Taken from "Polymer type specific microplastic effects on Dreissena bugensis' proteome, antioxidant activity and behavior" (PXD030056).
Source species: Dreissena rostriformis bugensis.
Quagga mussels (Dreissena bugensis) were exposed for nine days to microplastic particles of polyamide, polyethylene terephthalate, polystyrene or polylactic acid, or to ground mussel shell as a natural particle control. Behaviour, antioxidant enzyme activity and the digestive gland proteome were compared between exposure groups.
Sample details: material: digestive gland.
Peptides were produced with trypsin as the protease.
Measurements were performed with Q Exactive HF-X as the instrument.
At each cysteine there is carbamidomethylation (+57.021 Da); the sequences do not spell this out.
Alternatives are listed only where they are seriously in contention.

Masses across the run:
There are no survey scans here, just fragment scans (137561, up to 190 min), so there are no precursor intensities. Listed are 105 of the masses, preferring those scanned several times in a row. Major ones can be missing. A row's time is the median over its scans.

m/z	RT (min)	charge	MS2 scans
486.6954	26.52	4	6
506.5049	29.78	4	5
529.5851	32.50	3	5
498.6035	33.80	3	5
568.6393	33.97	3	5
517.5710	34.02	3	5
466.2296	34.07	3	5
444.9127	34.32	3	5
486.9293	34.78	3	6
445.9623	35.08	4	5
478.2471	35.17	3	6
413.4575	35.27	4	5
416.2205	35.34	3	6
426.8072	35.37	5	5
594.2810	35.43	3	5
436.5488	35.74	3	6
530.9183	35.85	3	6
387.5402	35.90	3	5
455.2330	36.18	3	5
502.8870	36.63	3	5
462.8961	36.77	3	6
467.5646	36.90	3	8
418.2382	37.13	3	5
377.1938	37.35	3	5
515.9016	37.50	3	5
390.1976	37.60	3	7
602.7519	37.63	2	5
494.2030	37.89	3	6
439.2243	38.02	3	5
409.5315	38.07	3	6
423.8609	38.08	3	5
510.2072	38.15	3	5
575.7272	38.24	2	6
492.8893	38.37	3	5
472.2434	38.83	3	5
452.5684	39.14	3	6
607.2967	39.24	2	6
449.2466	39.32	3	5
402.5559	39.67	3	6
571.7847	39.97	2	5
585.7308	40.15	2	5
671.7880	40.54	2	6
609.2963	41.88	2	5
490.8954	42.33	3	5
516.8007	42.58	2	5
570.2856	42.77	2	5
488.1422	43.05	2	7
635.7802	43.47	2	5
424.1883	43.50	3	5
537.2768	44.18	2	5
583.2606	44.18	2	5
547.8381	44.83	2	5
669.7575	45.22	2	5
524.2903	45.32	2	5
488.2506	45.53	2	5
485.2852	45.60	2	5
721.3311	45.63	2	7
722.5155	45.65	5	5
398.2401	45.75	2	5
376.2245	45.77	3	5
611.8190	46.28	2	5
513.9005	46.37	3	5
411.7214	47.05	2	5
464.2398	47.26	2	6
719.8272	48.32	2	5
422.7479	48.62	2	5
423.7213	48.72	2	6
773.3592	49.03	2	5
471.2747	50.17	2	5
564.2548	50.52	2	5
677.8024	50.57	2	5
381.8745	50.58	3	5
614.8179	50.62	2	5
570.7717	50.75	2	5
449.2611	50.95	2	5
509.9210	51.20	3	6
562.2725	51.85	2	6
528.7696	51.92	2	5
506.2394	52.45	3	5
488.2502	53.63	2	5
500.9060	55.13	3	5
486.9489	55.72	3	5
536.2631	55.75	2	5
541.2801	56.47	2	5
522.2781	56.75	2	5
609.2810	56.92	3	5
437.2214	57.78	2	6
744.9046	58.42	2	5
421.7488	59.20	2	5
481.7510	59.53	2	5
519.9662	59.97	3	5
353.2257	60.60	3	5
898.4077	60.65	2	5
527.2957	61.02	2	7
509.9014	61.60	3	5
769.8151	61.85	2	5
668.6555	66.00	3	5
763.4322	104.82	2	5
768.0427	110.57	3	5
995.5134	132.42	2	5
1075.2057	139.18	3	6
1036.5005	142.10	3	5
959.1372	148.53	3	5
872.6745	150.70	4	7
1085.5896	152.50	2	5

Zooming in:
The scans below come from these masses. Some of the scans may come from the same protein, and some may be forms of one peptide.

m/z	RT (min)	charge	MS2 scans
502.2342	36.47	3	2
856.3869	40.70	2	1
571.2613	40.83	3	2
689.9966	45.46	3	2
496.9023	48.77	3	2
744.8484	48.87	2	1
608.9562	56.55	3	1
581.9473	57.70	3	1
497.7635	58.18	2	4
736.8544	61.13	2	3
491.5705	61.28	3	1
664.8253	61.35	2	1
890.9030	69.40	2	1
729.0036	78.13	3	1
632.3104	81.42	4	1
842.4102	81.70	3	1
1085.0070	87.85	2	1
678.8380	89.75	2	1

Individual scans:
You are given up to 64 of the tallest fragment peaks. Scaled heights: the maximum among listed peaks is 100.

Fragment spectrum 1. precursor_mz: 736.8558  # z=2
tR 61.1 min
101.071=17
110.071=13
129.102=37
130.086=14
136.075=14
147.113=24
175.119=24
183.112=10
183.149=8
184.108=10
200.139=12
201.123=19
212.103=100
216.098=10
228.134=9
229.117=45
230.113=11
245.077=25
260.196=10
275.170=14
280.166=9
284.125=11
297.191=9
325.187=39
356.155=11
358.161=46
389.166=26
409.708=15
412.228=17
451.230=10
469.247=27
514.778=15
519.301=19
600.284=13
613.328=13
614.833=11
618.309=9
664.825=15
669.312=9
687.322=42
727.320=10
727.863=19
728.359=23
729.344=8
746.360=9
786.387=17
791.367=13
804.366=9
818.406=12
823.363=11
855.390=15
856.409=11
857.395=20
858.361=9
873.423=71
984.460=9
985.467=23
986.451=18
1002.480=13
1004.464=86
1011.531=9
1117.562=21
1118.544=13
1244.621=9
Proposed sequence: GSPNIMSVSMGHGAK, confident, 99%
Ions assigned: b10 (1004.464), b9 (873.423), b7 (687.322), int(PNI) (325.187), y1-H2O (129.102), b5 (469.247), y1 (147.113), p-H2O++ 13C (728.359), y11 (1117.562), p-H2O++ (727.863), y2-NH3 (201.123), b10-H2O (986.451), b8 (786.387), y4 (412.228), y13++ (664.825), b9-H2O (855.390), y3 (275.170), y1-NH3 (130.086), imm H (110.071), b6 (600.284), y2-H2O (200.139), b4 (356.155), y9-NH3 (856.409), b5-H2O (451.230), b7-H2O (669.312)

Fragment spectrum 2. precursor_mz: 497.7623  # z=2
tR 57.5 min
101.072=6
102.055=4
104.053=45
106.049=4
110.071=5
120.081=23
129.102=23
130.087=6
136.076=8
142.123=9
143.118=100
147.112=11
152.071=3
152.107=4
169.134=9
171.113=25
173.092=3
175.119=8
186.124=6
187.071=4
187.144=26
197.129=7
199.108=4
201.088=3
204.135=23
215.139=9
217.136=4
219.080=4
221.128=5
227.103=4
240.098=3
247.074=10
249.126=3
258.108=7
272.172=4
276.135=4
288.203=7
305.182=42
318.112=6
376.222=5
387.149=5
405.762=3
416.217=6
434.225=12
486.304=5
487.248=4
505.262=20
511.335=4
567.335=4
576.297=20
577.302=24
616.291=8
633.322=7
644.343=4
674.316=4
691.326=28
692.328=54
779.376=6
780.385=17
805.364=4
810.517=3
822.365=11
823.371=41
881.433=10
Proposed sequence: LTFQEATGK, confident, 99%
Ions assigned: y3 (305.182), a2 (187.144), imm F (120.081), y1-H2O (129.102), y2 (204.135), y5 (505.262), y7 (780.385), y1 (147.112), y8 (881.433), b2 (215.139), y6-NH3 (616.291), b2-H2O (197.129), y6 (633.322), y1-NH3 (130.087), y2-H2O (186.124), imm Q (101.072), y4 (376.222), imm E (102.055), y5-H2O (487.248)

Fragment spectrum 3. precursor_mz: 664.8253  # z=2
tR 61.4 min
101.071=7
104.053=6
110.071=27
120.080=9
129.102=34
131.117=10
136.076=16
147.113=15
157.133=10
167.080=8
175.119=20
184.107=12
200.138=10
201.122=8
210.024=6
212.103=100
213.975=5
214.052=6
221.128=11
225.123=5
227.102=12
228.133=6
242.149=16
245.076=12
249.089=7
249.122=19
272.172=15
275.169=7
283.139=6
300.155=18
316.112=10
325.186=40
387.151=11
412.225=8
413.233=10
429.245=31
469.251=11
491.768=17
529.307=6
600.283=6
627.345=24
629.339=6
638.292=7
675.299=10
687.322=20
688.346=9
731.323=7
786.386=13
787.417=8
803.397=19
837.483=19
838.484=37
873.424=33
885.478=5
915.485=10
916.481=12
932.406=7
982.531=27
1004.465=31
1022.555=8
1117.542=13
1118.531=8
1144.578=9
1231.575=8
Relative to scan 1, the neutral mass is about 144.06 Da lighter. Shared peaks include scan 1's y1, y3, y4 and y11. Shifted by that mass: that scan's b5 to 325.186 (b3 here).
Proposed sequence: PNIMSVSMGHGAK, confident, 99%
Ions assigned: b2 (212.103), b3 (325.186), y1-H2O (129.102), y9 (873.424), y10 (1004.465), imm H (110.071), y7 (687.322), y1 (147.113), y8 (786.386), y11 (1117.542), a2 (184.107), y5 (469.251), y2-H2O (200.138), y4 (412.225), y2-NH3 (201.122), y12 (1231.575), y3 (275.169), y6 (600.283), imm M (104.053)

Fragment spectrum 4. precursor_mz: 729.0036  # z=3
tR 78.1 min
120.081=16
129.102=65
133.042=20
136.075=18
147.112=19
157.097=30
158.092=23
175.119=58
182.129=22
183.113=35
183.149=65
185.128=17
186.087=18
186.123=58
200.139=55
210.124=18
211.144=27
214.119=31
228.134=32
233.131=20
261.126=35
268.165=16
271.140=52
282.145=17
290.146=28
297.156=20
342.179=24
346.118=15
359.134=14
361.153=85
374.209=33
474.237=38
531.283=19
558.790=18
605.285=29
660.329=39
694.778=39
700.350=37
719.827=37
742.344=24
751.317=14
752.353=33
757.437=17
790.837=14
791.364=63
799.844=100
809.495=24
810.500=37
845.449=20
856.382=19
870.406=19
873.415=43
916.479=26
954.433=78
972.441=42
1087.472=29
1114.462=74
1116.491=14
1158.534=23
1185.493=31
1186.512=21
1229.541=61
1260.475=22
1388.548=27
Proposed sequence: NVM(+15.99)LLPIGACDDGAHSQNEK, confident, 99%
Ions assigned: y15++ (799.844), b3 (361.153), y1-H2O (129.102), a2 (186.123), y13++ (694.778), b4 (474.237), int(M(+15.99)LL) (374.209), b2 (214.119), y5 (605.285), y13 (1388.548), y6 (742.344), y11 (1260.475), b3-CH4SO (297.156), imm C(cam) (133.042), y16++ (856.382), y8 (870.406), y1 (147.112), int(PIG) (268.165), y15-H2O++ (790.837), y14++ (751.317)
Likely also present: GVNACYMEQLDR, charge 2, m/z 728.32; its peaks: b2 (157.097), y1 (175.119), b3 (271.140), y2 (290.146), b4 (342.179), y4 (531.283), y5 (660.329), y6 (791.364), y7 (954.433), y8 (1114.462), y9 (1185.493)

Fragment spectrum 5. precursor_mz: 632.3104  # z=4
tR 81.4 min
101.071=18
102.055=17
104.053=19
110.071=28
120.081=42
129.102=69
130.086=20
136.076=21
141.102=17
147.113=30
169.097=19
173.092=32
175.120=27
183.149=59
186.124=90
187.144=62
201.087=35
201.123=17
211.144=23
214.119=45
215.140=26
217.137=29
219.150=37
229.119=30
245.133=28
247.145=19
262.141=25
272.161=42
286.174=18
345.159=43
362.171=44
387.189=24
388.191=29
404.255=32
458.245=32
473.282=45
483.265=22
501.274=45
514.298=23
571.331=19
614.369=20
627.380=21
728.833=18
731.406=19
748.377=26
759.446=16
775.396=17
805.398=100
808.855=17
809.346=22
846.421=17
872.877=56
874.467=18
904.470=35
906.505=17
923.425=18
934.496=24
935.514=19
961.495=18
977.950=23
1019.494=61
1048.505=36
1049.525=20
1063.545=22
Proposed sequence: NVMLLPIGACDDGAHSQNEKIDK via the M+1 peak, confident, 99%
Ions assigned: a2 (186.124), y1-H2O (129.102), y16++ (872.877), b2 (214.119), b3 (345.159), b4 (458.245), y1 (147.113), imm H (110.071), y2 (262.141), y18++ (977.950), y1-NH3 (130.086), imm M (104.053), b5 (571.331), y13++ (728.833), y7 (874.467), y8 (961.495), imm Q (101.071), y14++ (808.855), imm E (102.055)

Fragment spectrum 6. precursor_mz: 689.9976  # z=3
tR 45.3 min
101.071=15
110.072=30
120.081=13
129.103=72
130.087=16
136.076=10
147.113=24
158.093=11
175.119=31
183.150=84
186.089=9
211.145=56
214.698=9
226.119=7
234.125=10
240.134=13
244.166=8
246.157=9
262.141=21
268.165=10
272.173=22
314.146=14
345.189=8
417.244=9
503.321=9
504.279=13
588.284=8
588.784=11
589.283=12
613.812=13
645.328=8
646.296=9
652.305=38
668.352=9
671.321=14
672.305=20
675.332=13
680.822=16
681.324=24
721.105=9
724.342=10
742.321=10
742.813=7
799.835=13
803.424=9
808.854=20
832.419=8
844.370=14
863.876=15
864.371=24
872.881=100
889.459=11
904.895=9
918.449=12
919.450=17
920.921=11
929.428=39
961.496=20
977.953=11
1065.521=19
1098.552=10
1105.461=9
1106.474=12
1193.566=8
Proposed sequence: LPIGACDDGAHSQNEKIDK, confident, 99%
Ions assigned: y16++ (872.881), a2 (183.150), y1-H2O (129.103), b2 (211.145), y17++ (929.428), y18+++ (652.305), imm H (110.072), y1 (147.113), y16-NH3++ (864.371), y2 (262.141), y14++ (808.854), y8 (961.496), y1-NH3 (130.087), imm Q (101.071), y16-H2O++ (863.876), y15++ (844.370), y12++ (671.321), y14-H2O++ (799.835), y11++ (613.812), y17-NH3++ (920.921), y18++ (977.953), y9 (1098.552), int(PIG) (268.165), y4 (503.321)

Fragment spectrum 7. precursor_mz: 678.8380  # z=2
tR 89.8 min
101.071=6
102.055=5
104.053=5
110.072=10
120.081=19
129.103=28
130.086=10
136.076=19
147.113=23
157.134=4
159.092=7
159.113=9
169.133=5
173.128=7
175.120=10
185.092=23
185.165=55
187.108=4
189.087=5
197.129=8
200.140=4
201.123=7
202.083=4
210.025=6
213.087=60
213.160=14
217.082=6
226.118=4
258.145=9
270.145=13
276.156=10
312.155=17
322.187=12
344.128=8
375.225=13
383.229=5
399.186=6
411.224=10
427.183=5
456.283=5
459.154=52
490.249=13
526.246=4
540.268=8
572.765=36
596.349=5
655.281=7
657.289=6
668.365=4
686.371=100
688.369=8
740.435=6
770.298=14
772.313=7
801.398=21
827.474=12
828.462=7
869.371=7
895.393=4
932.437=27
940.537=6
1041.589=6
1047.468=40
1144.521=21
Proposed sequence: LVPDMDPAE(+14.02)VEK, fairly confident, 85%
Ions assigned: y6 (686.371), int(PD) (213.087), a2 (185.165), int(PDMD) (459.154), y9 (1047.468), y10++ (572.765), y1-H2O (129.103), y8 (932.437), y1 (147.113), int(PD-CO) (185.092), y10 (1144.521), y7 (801.398), int(VPD) (312.155), b2 (213.160), y3 (375.225), y2 (276.156), y1-NH3 (130.086), int(PAE(+14.02)V) (411.224), y2-H2O (258.145), int(PAE(+14.02)VE) (540.268), int(PDM) (344.128), int(VP) (197.129), int(VP-CO) (169.133), imm E (102.055), imm M (104.053), int(DPAE(+14.02)) (427.183), y6-H2O (668.365)

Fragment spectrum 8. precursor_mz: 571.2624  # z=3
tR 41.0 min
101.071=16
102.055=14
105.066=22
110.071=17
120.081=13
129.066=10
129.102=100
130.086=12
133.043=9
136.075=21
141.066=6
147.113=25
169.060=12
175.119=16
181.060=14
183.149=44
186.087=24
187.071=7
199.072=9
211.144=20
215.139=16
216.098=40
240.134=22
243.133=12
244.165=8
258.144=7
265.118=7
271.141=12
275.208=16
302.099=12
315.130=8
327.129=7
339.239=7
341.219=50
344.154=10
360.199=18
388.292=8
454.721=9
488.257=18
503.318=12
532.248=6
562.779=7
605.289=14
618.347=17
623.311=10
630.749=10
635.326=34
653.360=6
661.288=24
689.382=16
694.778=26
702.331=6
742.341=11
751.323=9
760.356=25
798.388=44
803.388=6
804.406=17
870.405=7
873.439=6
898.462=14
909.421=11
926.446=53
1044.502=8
Compared with scan 6, the neutral mass is about 356.21 Da lighter. Recurring here: scan 6's b2 and y1. Shifted by that mass, divided by the ion's charge: that scan's y8 to 605.289 (y5 here), y9 to 742.341 (y6 here), y14++ to 630.749 (y11++ here), y16++ to 694.778 (y13++ here), y17++ to 751.323 (y14++ here).
Proposed sequence: LPIGACDDGAHSQNEK, fairly confident, 90%
Ions assigned: y1-H2O (129.102), a2 (183.149), y13++ (694.778), y1 (147.113), b2 (211.144), imm H (110.071), imm Q (101.071), imm E (102.055), y5 (605.289), y1-NH3 (130.086), y6 (742.341), y11++ (630.749), y14++ (751.323), imm C(cam) (133.043), y8 (870.405), y2-H2O (258.144)

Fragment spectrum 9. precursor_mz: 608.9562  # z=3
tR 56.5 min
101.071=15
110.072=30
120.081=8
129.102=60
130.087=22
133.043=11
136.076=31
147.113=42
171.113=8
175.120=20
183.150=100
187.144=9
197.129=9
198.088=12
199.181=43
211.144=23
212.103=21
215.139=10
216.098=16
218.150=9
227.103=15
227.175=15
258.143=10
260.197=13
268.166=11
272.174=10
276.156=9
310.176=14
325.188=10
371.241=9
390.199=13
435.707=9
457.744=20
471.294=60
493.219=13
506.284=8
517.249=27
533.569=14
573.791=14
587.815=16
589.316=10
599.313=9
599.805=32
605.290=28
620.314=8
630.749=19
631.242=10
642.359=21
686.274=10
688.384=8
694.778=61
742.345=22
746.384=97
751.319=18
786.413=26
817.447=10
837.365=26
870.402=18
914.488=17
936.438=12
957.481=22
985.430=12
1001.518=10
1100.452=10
Compared with scan 8, this peptide measures about 113.08 Da heavier. Shared peaks include that scan's y1, y5, y6, y8, y11++, y13++ and y14++.
Proposed sequence: LLPIGACDDGAHSQNEK, confident, 99%
Ions assigned: y13++ (694.778), y1-H2O (129.102), a2 (199.181), y1 (147.113), imm H (110.072), y5 (605.290), y1-NH3 (130.087), y6 (742.345), y11++ (630.749), y14++ (751.319), y8 (870.402), b2 (227.175), imm Q (101.071), y15+++ (533.569), y3 (390.199), y9++ (493.219), y9 (985.430), int(PIG) (268.166), imm C(cam) (133.043), y10 (1100.452), y2-H2O (258.143), y8++ (435.707), y2 (276.156)

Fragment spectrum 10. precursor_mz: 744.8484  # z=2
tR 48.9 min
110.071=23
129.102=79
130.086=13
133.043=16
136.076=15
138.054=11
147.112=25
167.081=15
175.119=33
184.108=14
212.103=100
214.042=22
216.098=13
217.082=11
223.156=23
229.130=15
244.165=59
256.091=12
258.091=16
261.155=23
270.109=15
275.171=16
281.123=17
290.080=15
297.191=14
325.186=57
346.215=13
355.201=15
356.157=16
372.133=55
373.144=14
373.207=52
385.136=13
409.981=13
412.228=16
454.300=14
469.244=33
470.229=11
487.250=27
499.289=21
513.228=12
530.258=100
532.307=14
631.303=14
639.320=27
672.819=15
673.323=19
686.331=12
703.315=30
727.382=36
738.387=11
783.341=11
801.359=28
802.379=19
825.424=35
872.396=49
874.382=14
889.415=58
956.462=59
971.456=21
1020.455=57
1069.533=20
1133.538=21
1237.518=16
Against scan 1, this peptide measures about 15.99 Da heavier. The peaks in common include that scan's b4, b5, y1, y3 and y4. Moved by the same mass, divided by the ion's charge: that scan's b10 to 1020.455, y11 to 1133.538, y13++ to 672.819.
Proposed sequence: GSPNIMSVSM(+15.99)GHGAK, confident, 99%
Ions assigned: y1-H2O (129.102), y10-CH4SO (956.462), y9 (889.415), int(PNI) (325.186), b10 (1020.455), y9-NH3 (872.396), b5 (469.244), y7 (703.315), y7-CH4SO (639.320), y1 (147.112), imm H (110.071), y11 (1133.538), y11-CH4SO (1069.533), y8 (802.379), y13++ 13C (673.323), y3 (275.171), y4 (412.228), b4 (356.157), y13++ (672.819), y1-NH3 (130.086), y8-CH4SO (738.387)

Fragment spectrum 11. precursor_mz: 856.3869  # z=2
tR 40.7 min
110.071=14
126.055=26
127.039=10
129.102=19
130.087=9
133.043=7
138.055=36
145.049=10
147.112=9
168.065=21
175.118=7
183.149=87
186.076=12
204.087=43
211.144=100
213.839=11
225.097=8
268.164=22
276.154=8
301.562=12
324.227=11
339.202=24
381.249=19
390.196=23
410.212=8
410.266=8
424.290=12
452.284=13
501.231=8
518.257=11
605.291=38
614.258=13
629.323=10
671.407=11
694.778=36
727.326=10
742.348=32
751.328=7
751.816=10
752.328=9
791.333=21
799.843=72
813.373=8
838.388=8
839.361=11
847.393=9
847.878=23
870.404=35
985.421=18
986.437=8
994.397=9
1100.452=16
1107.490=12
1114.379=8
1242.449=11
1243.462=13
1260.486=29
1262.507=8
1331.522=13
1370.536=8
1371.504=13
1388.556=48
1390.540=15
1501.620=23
The same neutral mass as scan 8, at another charge and at about the same time. Shared peaks include scan 8's b2, y1, y5, y6, y8, y13++ and y14++.
Proposed sequence: LPIGACDDGAHSQNEK, confident, 99%
Ions assigned: b2 (211.144), a2 (183.149), y15++ (799.843), y13 (1388.556), y5 (605.291), y13++ (694.778), y8 (870.404), y6 (742.348), y11 (1260.486), int(PIGA) (339.202), y14 (1501.620), p-NH3++ (847.878), y3 (390.196), int(PIG) (268.164), y15-NH3++ (791.333), y1-H2O (129.102), b4 (381.249), y9 (985.421), y10 (1100.452), imm H (110.071), y13-NH3 (1371.504), y12 (1331.522), y11-NH3 (1243.462), int(PIGACD) (614.258), b5 (452.284), b11 (1107.490), a5 (424.290), y4 (518.257), b3 (324.227), p-H2O++ (847.393), y1 (147.112), y1-NH3 (130.087), y7 (813.373), y4-NH3 (501.231), y13-H2O (1370.536), int(HS) (225.097), y2 (276.154), imm C(cam) (133.043), y14++ (751.328)

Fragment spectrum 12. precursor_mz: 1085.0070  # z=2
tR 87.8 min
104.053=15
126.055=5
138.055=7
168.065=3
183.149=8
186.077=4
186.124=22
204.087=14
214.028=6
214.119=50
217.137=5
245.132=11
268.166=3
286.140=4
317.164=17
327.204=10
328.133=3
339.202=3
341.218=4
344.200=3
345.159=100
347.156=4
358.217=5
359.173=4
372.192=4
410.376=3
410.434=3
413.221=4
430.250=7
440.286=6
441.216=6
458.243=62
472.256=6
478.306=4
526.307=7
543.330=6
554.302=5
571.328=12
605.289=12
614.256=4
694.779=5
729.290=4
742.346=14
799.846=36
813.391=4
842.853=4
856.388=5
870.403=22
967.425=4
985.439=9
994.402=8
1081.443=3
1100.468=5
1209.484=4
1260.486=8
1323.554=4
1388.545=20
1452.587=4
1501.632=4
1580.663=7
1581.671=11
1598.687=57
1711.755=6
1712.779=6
Relative to scan 4, this peptide measures about 15.99 Da lighter. The peaks in common include that scan's y5, y6, y8, y11, y13, y13++, y15++ and y16++. Shifted by that mass: scan 4's b3 to 345.159, b4 to 458.243.
Proposed sequence: NVMLLPIGACDDGAHSQNEK, confident, 99%
Ions assigned: b3 (345.159), b4 (458.243), y15 (1598.687), b2 (214.119), y15++ (799.846), a2 (186.124), y8 (870.403), y13 (1388.545), a3 (317.164), imm M (104.053), y6 (742.346), y5 (605.289), b5 (571.328), y15-NH3 (1581.671), int(ML) (245.132), y9 (985.439), y11 (1260.486), a4 (430.250), y15-H2O (1580.663), b4-NH3 (441.216), a5 (543.330), y16 (1711.755), y16++ (856.388), b5-NH3 (554.302), y13++ (694.779), int(ML-CO) (217.137), y10 (1100.468), int(MLL) (358.217), y14 (1501.632), y9-H2O (967.425), int(PIGACD) (614.256), y7 (813.391), y3-H2O (372.192), int(VML) (344.200), int(PIGA) (339.202), int(PIG) (268.166), b3-NH3 (328.133)

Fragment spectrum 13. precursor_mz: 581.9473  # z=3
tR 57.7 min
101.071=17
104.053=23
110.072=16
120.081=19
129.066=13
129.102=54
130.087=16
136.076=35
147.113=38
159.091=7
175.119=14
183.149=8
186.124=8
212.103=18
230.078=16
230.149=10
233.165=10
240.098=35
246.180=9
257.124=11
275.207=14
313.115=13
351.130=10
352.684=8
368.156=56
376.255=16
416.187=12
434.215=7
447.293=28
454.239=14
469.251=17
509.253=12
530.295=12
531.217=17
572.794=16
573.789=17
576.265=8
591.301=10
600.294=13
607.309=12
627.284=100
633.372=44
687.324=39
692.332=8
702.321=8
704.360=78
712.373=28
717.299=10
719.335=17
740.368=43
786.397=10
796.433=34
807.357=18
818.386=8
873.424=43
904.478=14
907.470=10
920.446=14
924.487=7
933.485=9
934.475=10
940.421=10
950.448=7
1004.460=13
Against scan 1, this peptide measures about 271.12 Da heavier. The peaks in common include scan 1's y1. Moved by the same mass: scan 1's b4 to 627.284 (b6 here), b5 to 740.368 (b7 here).
Proposed sequence: N(+0.98)RGSPNIMSVSMGHGAK, fairly confident, 90%
Ions assigned: b6 (627.284), y1-H2O (129.102), b7 (740.368), y9 (873.424), y7 (687.324), y1 (147.113), a7 (712.373), imm M (104.053), y5 (469.251), imm H (110.072), y1-NH3 (130.087), y10 (1004.460), y6 (600.294), b4 (416.187), b5++ (257.124), y8 (786.397), b9-H2O (940.421), p-NH3+++ (576.265)

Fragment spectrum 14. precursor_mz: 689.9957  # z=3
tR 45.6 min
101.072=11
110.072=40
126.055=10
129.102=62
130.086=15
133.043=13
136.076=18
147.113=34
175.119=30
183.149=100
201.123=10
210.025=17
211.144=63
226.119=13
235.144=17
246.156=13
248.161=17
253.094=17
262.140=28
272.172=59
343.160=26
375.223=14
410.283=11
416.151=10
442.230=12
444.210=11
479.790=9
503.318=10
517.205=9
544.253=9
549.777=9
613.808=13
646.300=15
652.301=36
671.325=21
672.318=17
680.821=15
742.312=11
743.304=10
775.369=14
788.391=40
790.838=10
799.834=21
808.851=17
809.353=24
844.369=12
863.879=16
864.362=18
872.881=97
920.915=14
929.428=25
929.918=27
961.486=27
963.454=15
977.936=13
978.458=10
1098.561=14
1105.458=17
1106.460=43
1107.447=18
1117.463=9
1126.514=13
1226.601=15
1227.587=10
The same precursor as scan 6 and at about the same time. The peaks in common include scan 6's y11++, y12++, y14++, y15++, y16++, y17++, y18++ and y18+++.
Proposed sequence: LPIGACDDGAHSQNEKIDK, confident, 99%
Ions assigned: a2 (183.149), y16++ (872.881), b2 (211.144), y1-H2O (129.102), imm H (110.072), y18+++ (652.301), y1 (147.113), y2 (262.140), y8 (961.486), y17++ (929.428), y14++ 13C (809.353), y14-H2O++ (799.834), y12++ (671.325), y16-NH3++ (864.362), y14++ (808.851), y16-H2O++ (863.879), y11 (1226.601), y1-NH3 (130.086), y3 (375.223), y17-NH3++ (920.915), y9 (1098.561), imm C(cam) (133.043), y18++ (977.936), y11++ (613.808), y15++ (844.369), imm Q (101.072), y4 (503.318), y9++ (549.777)

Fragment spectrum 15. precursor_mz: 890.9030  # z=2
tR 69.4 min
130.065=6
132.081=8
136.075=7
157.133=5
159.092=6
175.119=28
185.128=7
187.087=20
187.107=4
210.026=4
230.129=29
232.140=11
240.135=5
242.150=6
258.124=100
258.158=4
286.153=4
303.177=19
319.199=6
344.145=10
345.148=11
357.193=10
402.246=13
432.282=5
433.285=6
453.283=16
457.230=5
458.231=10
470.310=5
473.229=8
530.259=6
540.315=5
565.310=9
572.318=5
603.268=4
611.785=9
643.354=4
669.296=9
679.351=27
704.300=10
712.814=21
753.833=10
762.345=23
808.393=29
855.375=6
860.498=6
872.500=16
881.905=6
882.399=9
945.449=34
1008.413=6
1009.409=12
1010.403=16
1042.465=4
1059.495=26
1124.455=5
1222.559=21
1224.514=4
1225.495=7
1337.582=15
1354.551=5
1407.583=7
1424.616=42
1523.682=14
Proposed sequence: unknown

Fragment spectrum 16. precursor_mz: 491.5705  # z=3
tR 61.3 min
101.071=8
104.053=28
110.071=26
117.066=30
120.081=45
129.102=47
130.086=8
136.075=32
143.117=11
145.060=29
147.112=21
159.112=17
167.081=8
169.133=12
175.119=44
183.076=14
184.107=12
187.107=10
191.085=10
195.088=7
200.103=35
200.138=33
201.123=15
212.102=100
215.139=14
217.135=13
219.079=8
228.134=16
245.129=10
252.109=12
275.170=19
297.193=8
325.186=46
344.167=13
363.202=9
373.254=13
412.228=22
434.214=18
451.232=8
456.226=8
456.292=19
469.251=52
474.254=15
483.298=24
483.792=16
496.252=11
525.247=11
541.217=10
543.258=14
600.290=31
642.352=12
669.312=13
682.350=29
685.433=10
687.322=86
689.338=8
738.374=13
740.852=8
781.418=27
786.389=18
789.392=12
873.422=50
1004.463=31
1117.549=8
The same neutral mass as scan 1, in a different charge state and at about the same time. Shared peaks include that scan's b7, b8, b9, b10, y1, y3, y4 and y11.
Proposed sequence: GSPNIMSVSMGHGAK, confident, 99%
Ions assigned: b7 (687.322), y5 (469.251), b9 (873.422), y1-H2O (129.102), int(PNI) (325.186), y2-H2O (200.138), b6 (600.290), b10 (1004.463), a2 (117.066), b2 (145.060), imm M (104.053), imm H (110.071), y4 (412.228), y1 (147.112), y3 (275.170), b8 (786.389), y2-NH3 (201.123), int(PNIMS) (543.258), b7-H2O (669.312), y7++ (344.167), int(GHG) (252.109), int(PNIM) (456.226), y11 (1117.549), b5-H2O (451.232), y1-NH3 (130.086)

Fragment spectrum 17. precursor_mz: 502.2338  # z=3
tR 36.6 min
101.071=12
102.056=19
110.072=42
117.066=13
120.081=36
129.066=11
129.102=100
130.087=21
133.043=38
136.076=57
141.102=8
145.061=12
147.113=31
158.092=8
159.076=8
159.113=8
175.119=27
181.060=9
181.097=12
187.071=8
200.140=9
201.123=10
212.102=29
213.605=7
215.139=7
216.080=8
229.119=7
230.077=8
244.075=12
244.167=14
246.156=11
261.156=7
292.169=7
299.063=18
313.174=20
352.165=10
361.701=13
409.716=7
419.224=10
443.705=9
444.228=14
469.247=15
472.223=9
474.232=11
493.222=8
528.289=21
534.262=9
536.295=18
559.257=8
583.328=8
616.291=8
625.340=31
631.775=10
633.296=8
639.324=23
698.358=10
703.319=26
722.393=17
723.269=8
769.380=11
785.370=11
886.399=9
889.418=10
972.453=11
Proposed sequence: GSPNIM(+15.99)SVSM(+15.99)GHGAK, fairly confident, 90%
Ions assigned: y1-H2O (129.102), imm H (110.072), y1 (147.113), b7 (703.319), y7-CH4SO (639.324), y1-NH3 (130.087), b5 (469.247), a2 (117.066), b2 (145.061), y8-NH3 (785.370), b10-CH4SO (972.453), y2-NH3 (201.123), y7++ (352.165), b9 (889.418), y2-H2O (200.140), int(PNIM(+15.99)) (472.223), int(PNIM(+15.99)S) (559.257), y6 (616.291)

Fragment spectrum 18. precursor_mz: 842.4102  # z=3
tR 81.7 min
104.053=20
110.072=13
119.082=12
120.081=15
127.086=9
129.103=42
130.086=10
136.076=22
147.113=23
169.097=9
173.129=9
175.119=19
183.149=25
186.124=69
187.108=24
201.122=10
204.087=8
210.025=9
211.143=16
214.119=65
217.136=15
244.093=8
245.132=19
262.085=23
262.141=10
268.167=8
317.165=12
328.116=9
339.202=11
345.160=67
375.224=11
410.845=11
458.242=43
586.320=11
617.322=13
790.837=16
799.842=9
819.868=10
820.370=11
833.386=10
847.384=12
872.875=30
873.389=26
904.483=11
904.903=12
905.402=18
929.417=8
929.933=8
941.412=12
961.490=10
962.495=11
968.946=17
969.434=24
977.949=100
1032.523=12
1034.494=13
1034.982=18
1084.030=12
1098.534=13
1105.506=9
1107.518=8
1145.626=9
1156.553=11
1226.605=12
Relative to scan 12, the neutral mass is about 356.21 Da heavier. Shared peaks include that scan's b2, b3 and b4. Shifted by that mass, divided by the ion's charge: scan 12's y5 to 961.490 (y8 here), y6 to 1098.534 (y9 here), y8 to 1226.605 (y11 here), y13++ to 872.875 (y16++ here), y15++ to 977.949 (y18++ here).
Proposed sequence: NVMLLPIGACDDGAHSQNEKIDK, confident, 99%
Ions assigned: y18++ (977.949), a2 (186.124), b3 (345.160), b2 (214.119), b4 (458.242), y1-H2O (129.103), y16++ (872.875), int(LP-CO) (183.149), y18-NH3++ (969.434), y1 (147.113), imm M (104.053), int(ML) (245.132), y18-H2O++ (968.946), int(LP) (211.143), int(ML-CO) (217.136), y9 (1098.534), y19++ (1034.494), imm H (110.072), y11 (1226.605), a3 (317.165), int(PIGA) (339.202), y21++ (1156.553), y3 (375.224), y8 13C (962.495), y8 (961.490), y1-NH3 (130.086), y2 (262.141), y14-H2O++ (799.842), int(NE) (244.093), y17++ (929.417), int(PIG) (268.167)

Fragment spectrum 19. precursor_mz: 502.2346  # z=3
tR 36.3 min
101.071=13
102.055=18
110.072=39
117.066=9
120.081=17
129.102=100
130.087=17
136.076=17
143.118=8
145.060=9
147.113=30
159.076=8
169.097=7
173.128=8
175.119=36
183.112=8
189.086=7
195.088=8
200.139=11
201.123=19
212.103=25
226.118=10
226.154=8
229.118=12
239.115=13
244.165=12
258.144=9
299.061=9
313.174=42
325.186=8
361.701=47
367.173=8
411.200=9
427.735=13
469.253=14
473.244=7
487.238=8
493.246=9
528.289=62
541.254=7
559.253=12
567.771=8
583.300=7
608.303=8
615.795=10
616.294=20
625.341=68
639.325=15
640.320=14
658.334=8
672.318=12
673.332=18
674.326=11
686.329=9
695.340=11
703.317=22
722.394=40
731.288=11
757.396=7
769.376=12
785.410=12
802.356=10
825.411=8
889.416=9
The same precursor as scan 17 and at about the same time. Shared peaks include that scan's b2, b7, b9, y1 and y6.
Proposed sequence: GSPNIM(+15.99)SVSM(+15.99)GHGAK, fairly confident, 90%
Ions assigned: y1-H2O (129.102), imm H (110.072), y1 (147.113), b7 (703.317), y6 (616.294), y2-NH3 (201.123), y1-NH3 (130.087), y7-CH4SO (639.325), y5 (469.253), y13-NH3++ (672.318), y2-H2O (200.139), b2 (145.060), b9 (889.416), a2 (117.066), y3-NH3 (258.144), b9-CH4SO (825.411)

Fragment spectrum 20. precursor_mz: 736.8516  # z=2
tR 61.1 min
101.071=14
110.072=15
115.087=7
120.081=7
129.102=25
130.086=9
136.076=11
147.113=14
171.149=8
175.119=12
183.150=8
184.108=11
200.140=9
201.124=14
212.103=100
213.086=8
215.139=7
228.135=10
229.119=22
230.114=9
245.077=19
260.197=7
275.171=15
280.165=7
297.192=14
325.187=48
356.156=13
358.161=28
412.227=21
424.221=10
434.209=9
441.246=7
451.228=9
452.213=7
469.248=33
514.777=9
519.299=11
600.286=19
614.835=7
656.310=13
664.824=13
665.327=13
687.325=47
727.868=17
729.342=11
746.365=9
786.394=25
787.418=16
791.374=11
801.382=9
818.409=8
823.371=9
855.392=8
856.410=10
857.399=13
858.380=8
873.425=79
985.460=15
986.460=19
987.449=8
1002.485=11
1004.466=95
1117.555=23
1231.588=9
The same neutral mass as scan 16, in a different charge state and at about the same time. Recurring here: that scan's b7, b8, b9, b10, y1, y3, y4 and y11.
Proposed sequence: GSPNIMSVSMGHGAK, confident, 99%
Ions assigned: int(PN) (212.103), b10 (1004.466), b9 (873.425), int(PNI) (325.187), b7 (687.325), b5 (469.248), y1-H2O (129.102), b8 (786.394), y11 (1117.555), y4 (412.227), b6 (600.286), b10-H2O (986.460), y3 (275.171), imm H (110.072), y1 (147.113), y2-NH3 (201.124), y13++ 13C (665.327), b4 (356.156), y13++ (664.824), y13-NH3++ (656.310), int(PN-CO) (184.108), y9-NH3 (856.410), int(NI) (228.135), y1-NH3 (130.086), y12 (1231.588), b5-H2O (451.228), y2-H2O (200.140), y10-NH3 (987.449), b9-H2O (855.392), b5-NH3 (452.213), a5 (441.246)

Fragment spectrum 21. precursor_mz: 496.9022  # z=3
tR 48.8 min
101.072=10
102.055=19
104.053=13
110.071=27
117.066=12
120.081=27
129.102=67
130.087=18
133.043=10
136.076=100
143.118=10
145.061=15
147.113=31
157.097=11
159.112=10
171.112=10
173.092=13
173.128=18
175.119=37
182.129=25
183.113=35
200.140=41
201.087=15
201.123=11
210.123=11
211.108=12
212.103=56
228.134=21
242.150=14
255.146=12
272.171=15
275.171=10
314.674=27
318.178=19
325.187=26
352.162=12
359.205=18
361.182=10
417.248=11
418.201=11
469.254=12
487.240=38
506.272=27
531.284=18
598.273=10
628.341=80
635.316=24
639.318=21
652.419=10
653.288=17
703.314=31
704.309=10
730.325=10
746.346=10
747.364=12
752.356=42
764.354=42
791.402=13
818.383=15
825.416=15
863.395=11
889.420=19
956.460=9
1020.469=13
Same neutral mass as scan 10, in a different charge state and at about the same time. Recurring here: scan 10's y1, y3, y7 and y9.
Proposed sequence: GSPNIMSVSM(+15.99)GHGAK, fairly confident, 90%
Ions assigned: y1-H2O (129.102), y2-H2O (200.140), y7 (703.314), y1 (147.113), imm H (110.071), y7-CH4SO (639.318), y9 (889.420), y1-NH3 (130.087), b2 (145.061), y9-CH4SO (825.416), imm M (104.053), a2 (117.066), y5 (469.254), y7++ (352.162), y2-NH3 (201.123), y3 (275.171), y10-CH4SO (956.460)

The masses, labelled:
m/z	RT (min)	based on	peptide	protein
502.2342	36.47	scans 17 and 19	GSPNIM(+15.99)SVSM(+15.99)GHGAK	Peptidase M20 dimerisation domain-containing protein (A0A9D4RS62)
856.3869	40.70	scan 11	LPIGACDDGAHSQNEK	Peptidase M20 dimerisation domain-containing protein (A0A9D4RS62)
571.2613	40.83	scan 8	LPIGACDDGAHSQNEK	Peptidase M20 dimerisation domain-containing protein (A0A9D4RS62)
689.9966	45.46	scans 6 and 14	LPIGACDDGAHSQNEKIDK	Peptidase M20 dimerisation domain-containing protein (A0A9D4RS62)
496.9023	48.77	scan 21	GSPNIMSVSM(+15.99)GHGAK	Peptidase M20 dimerisation domain-containing protein (A0A9D4RS62)
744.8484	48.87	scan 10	GSPNIMSVSM(+15.99)GHGAK	Peptidase M20 dimerisation domain-containing protein (A0A9D4RS62)
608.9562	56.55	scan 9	LLPIGACDDGAHSQNEK	Peptidase M20 dimerisation domain-containing protein (A0A9D4RS62)
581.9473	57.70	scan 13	N(+0.98)RGSPNIMSVSMGHGAK	Peptidase M20 dimerisation domain-containing protein (A0A9D4RS62)
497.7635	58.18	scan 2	LTFQEATGK	Peptidase M20 dimerisation domain-containing protein (A0A9D4RS62)
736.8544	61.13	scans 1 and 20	GSPNIMSVSMGHGAK	Peptidase M20 dimerisation domain-containing protein (A0A9D4RS62)
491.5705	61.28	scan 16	GSPNIMSVSMGHGAK	Peptidase M20 dimerisation domain-containing protein (A0A9D4RS62)
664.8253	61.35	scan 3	PNIMSVSMGHGAK	Peptidase M20 dimerisation domain-containing protein (A0A9D4RS62)
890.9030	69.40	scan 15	unlabelled	-
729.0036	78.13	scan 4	NVM(+15.99)LLPIGACDDGAHSQNEK	Peptidase M20 dimerisation domain-containing protein (A0A9D4RS62)
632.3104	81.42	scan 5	NVMLLPIGACDDGAHSQNEKIDK via the M+1 peak	Peptidase M20 dimerisation domain-containing protein (A0A9D4RS62)
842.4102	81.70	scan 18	NVMLLPIGACDDGAHSQNEKIDK	Peptidase M20 dimerisation domain-containing protein (A0A9D4RS62)
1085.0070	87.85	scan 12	NVMLLPIGACDDGAHSQNEK	Peptidase M20 dimerisation domain-containing protein (A0A9D4RS62)
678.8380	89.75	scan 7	LVPDMDPAE(+14.02)VEK	Peptidase M20 dimerisation domain-containing protein (A0A9D4RS62)

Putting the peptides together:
- Scans 1, 2, 3, 4, 5, 6, 7, 8, 9, 10, 11, 12, 13, 14, 16, 17, 18, 19, 20 and 21: 10 peptides of Peptidase M20 dimerisation domain-containing protein (DPMN_000796, A0A9D4RS62, Dreissena polymorpha). These scans cover residues 341-352, 364-380 and 419-450 of its 458 residues.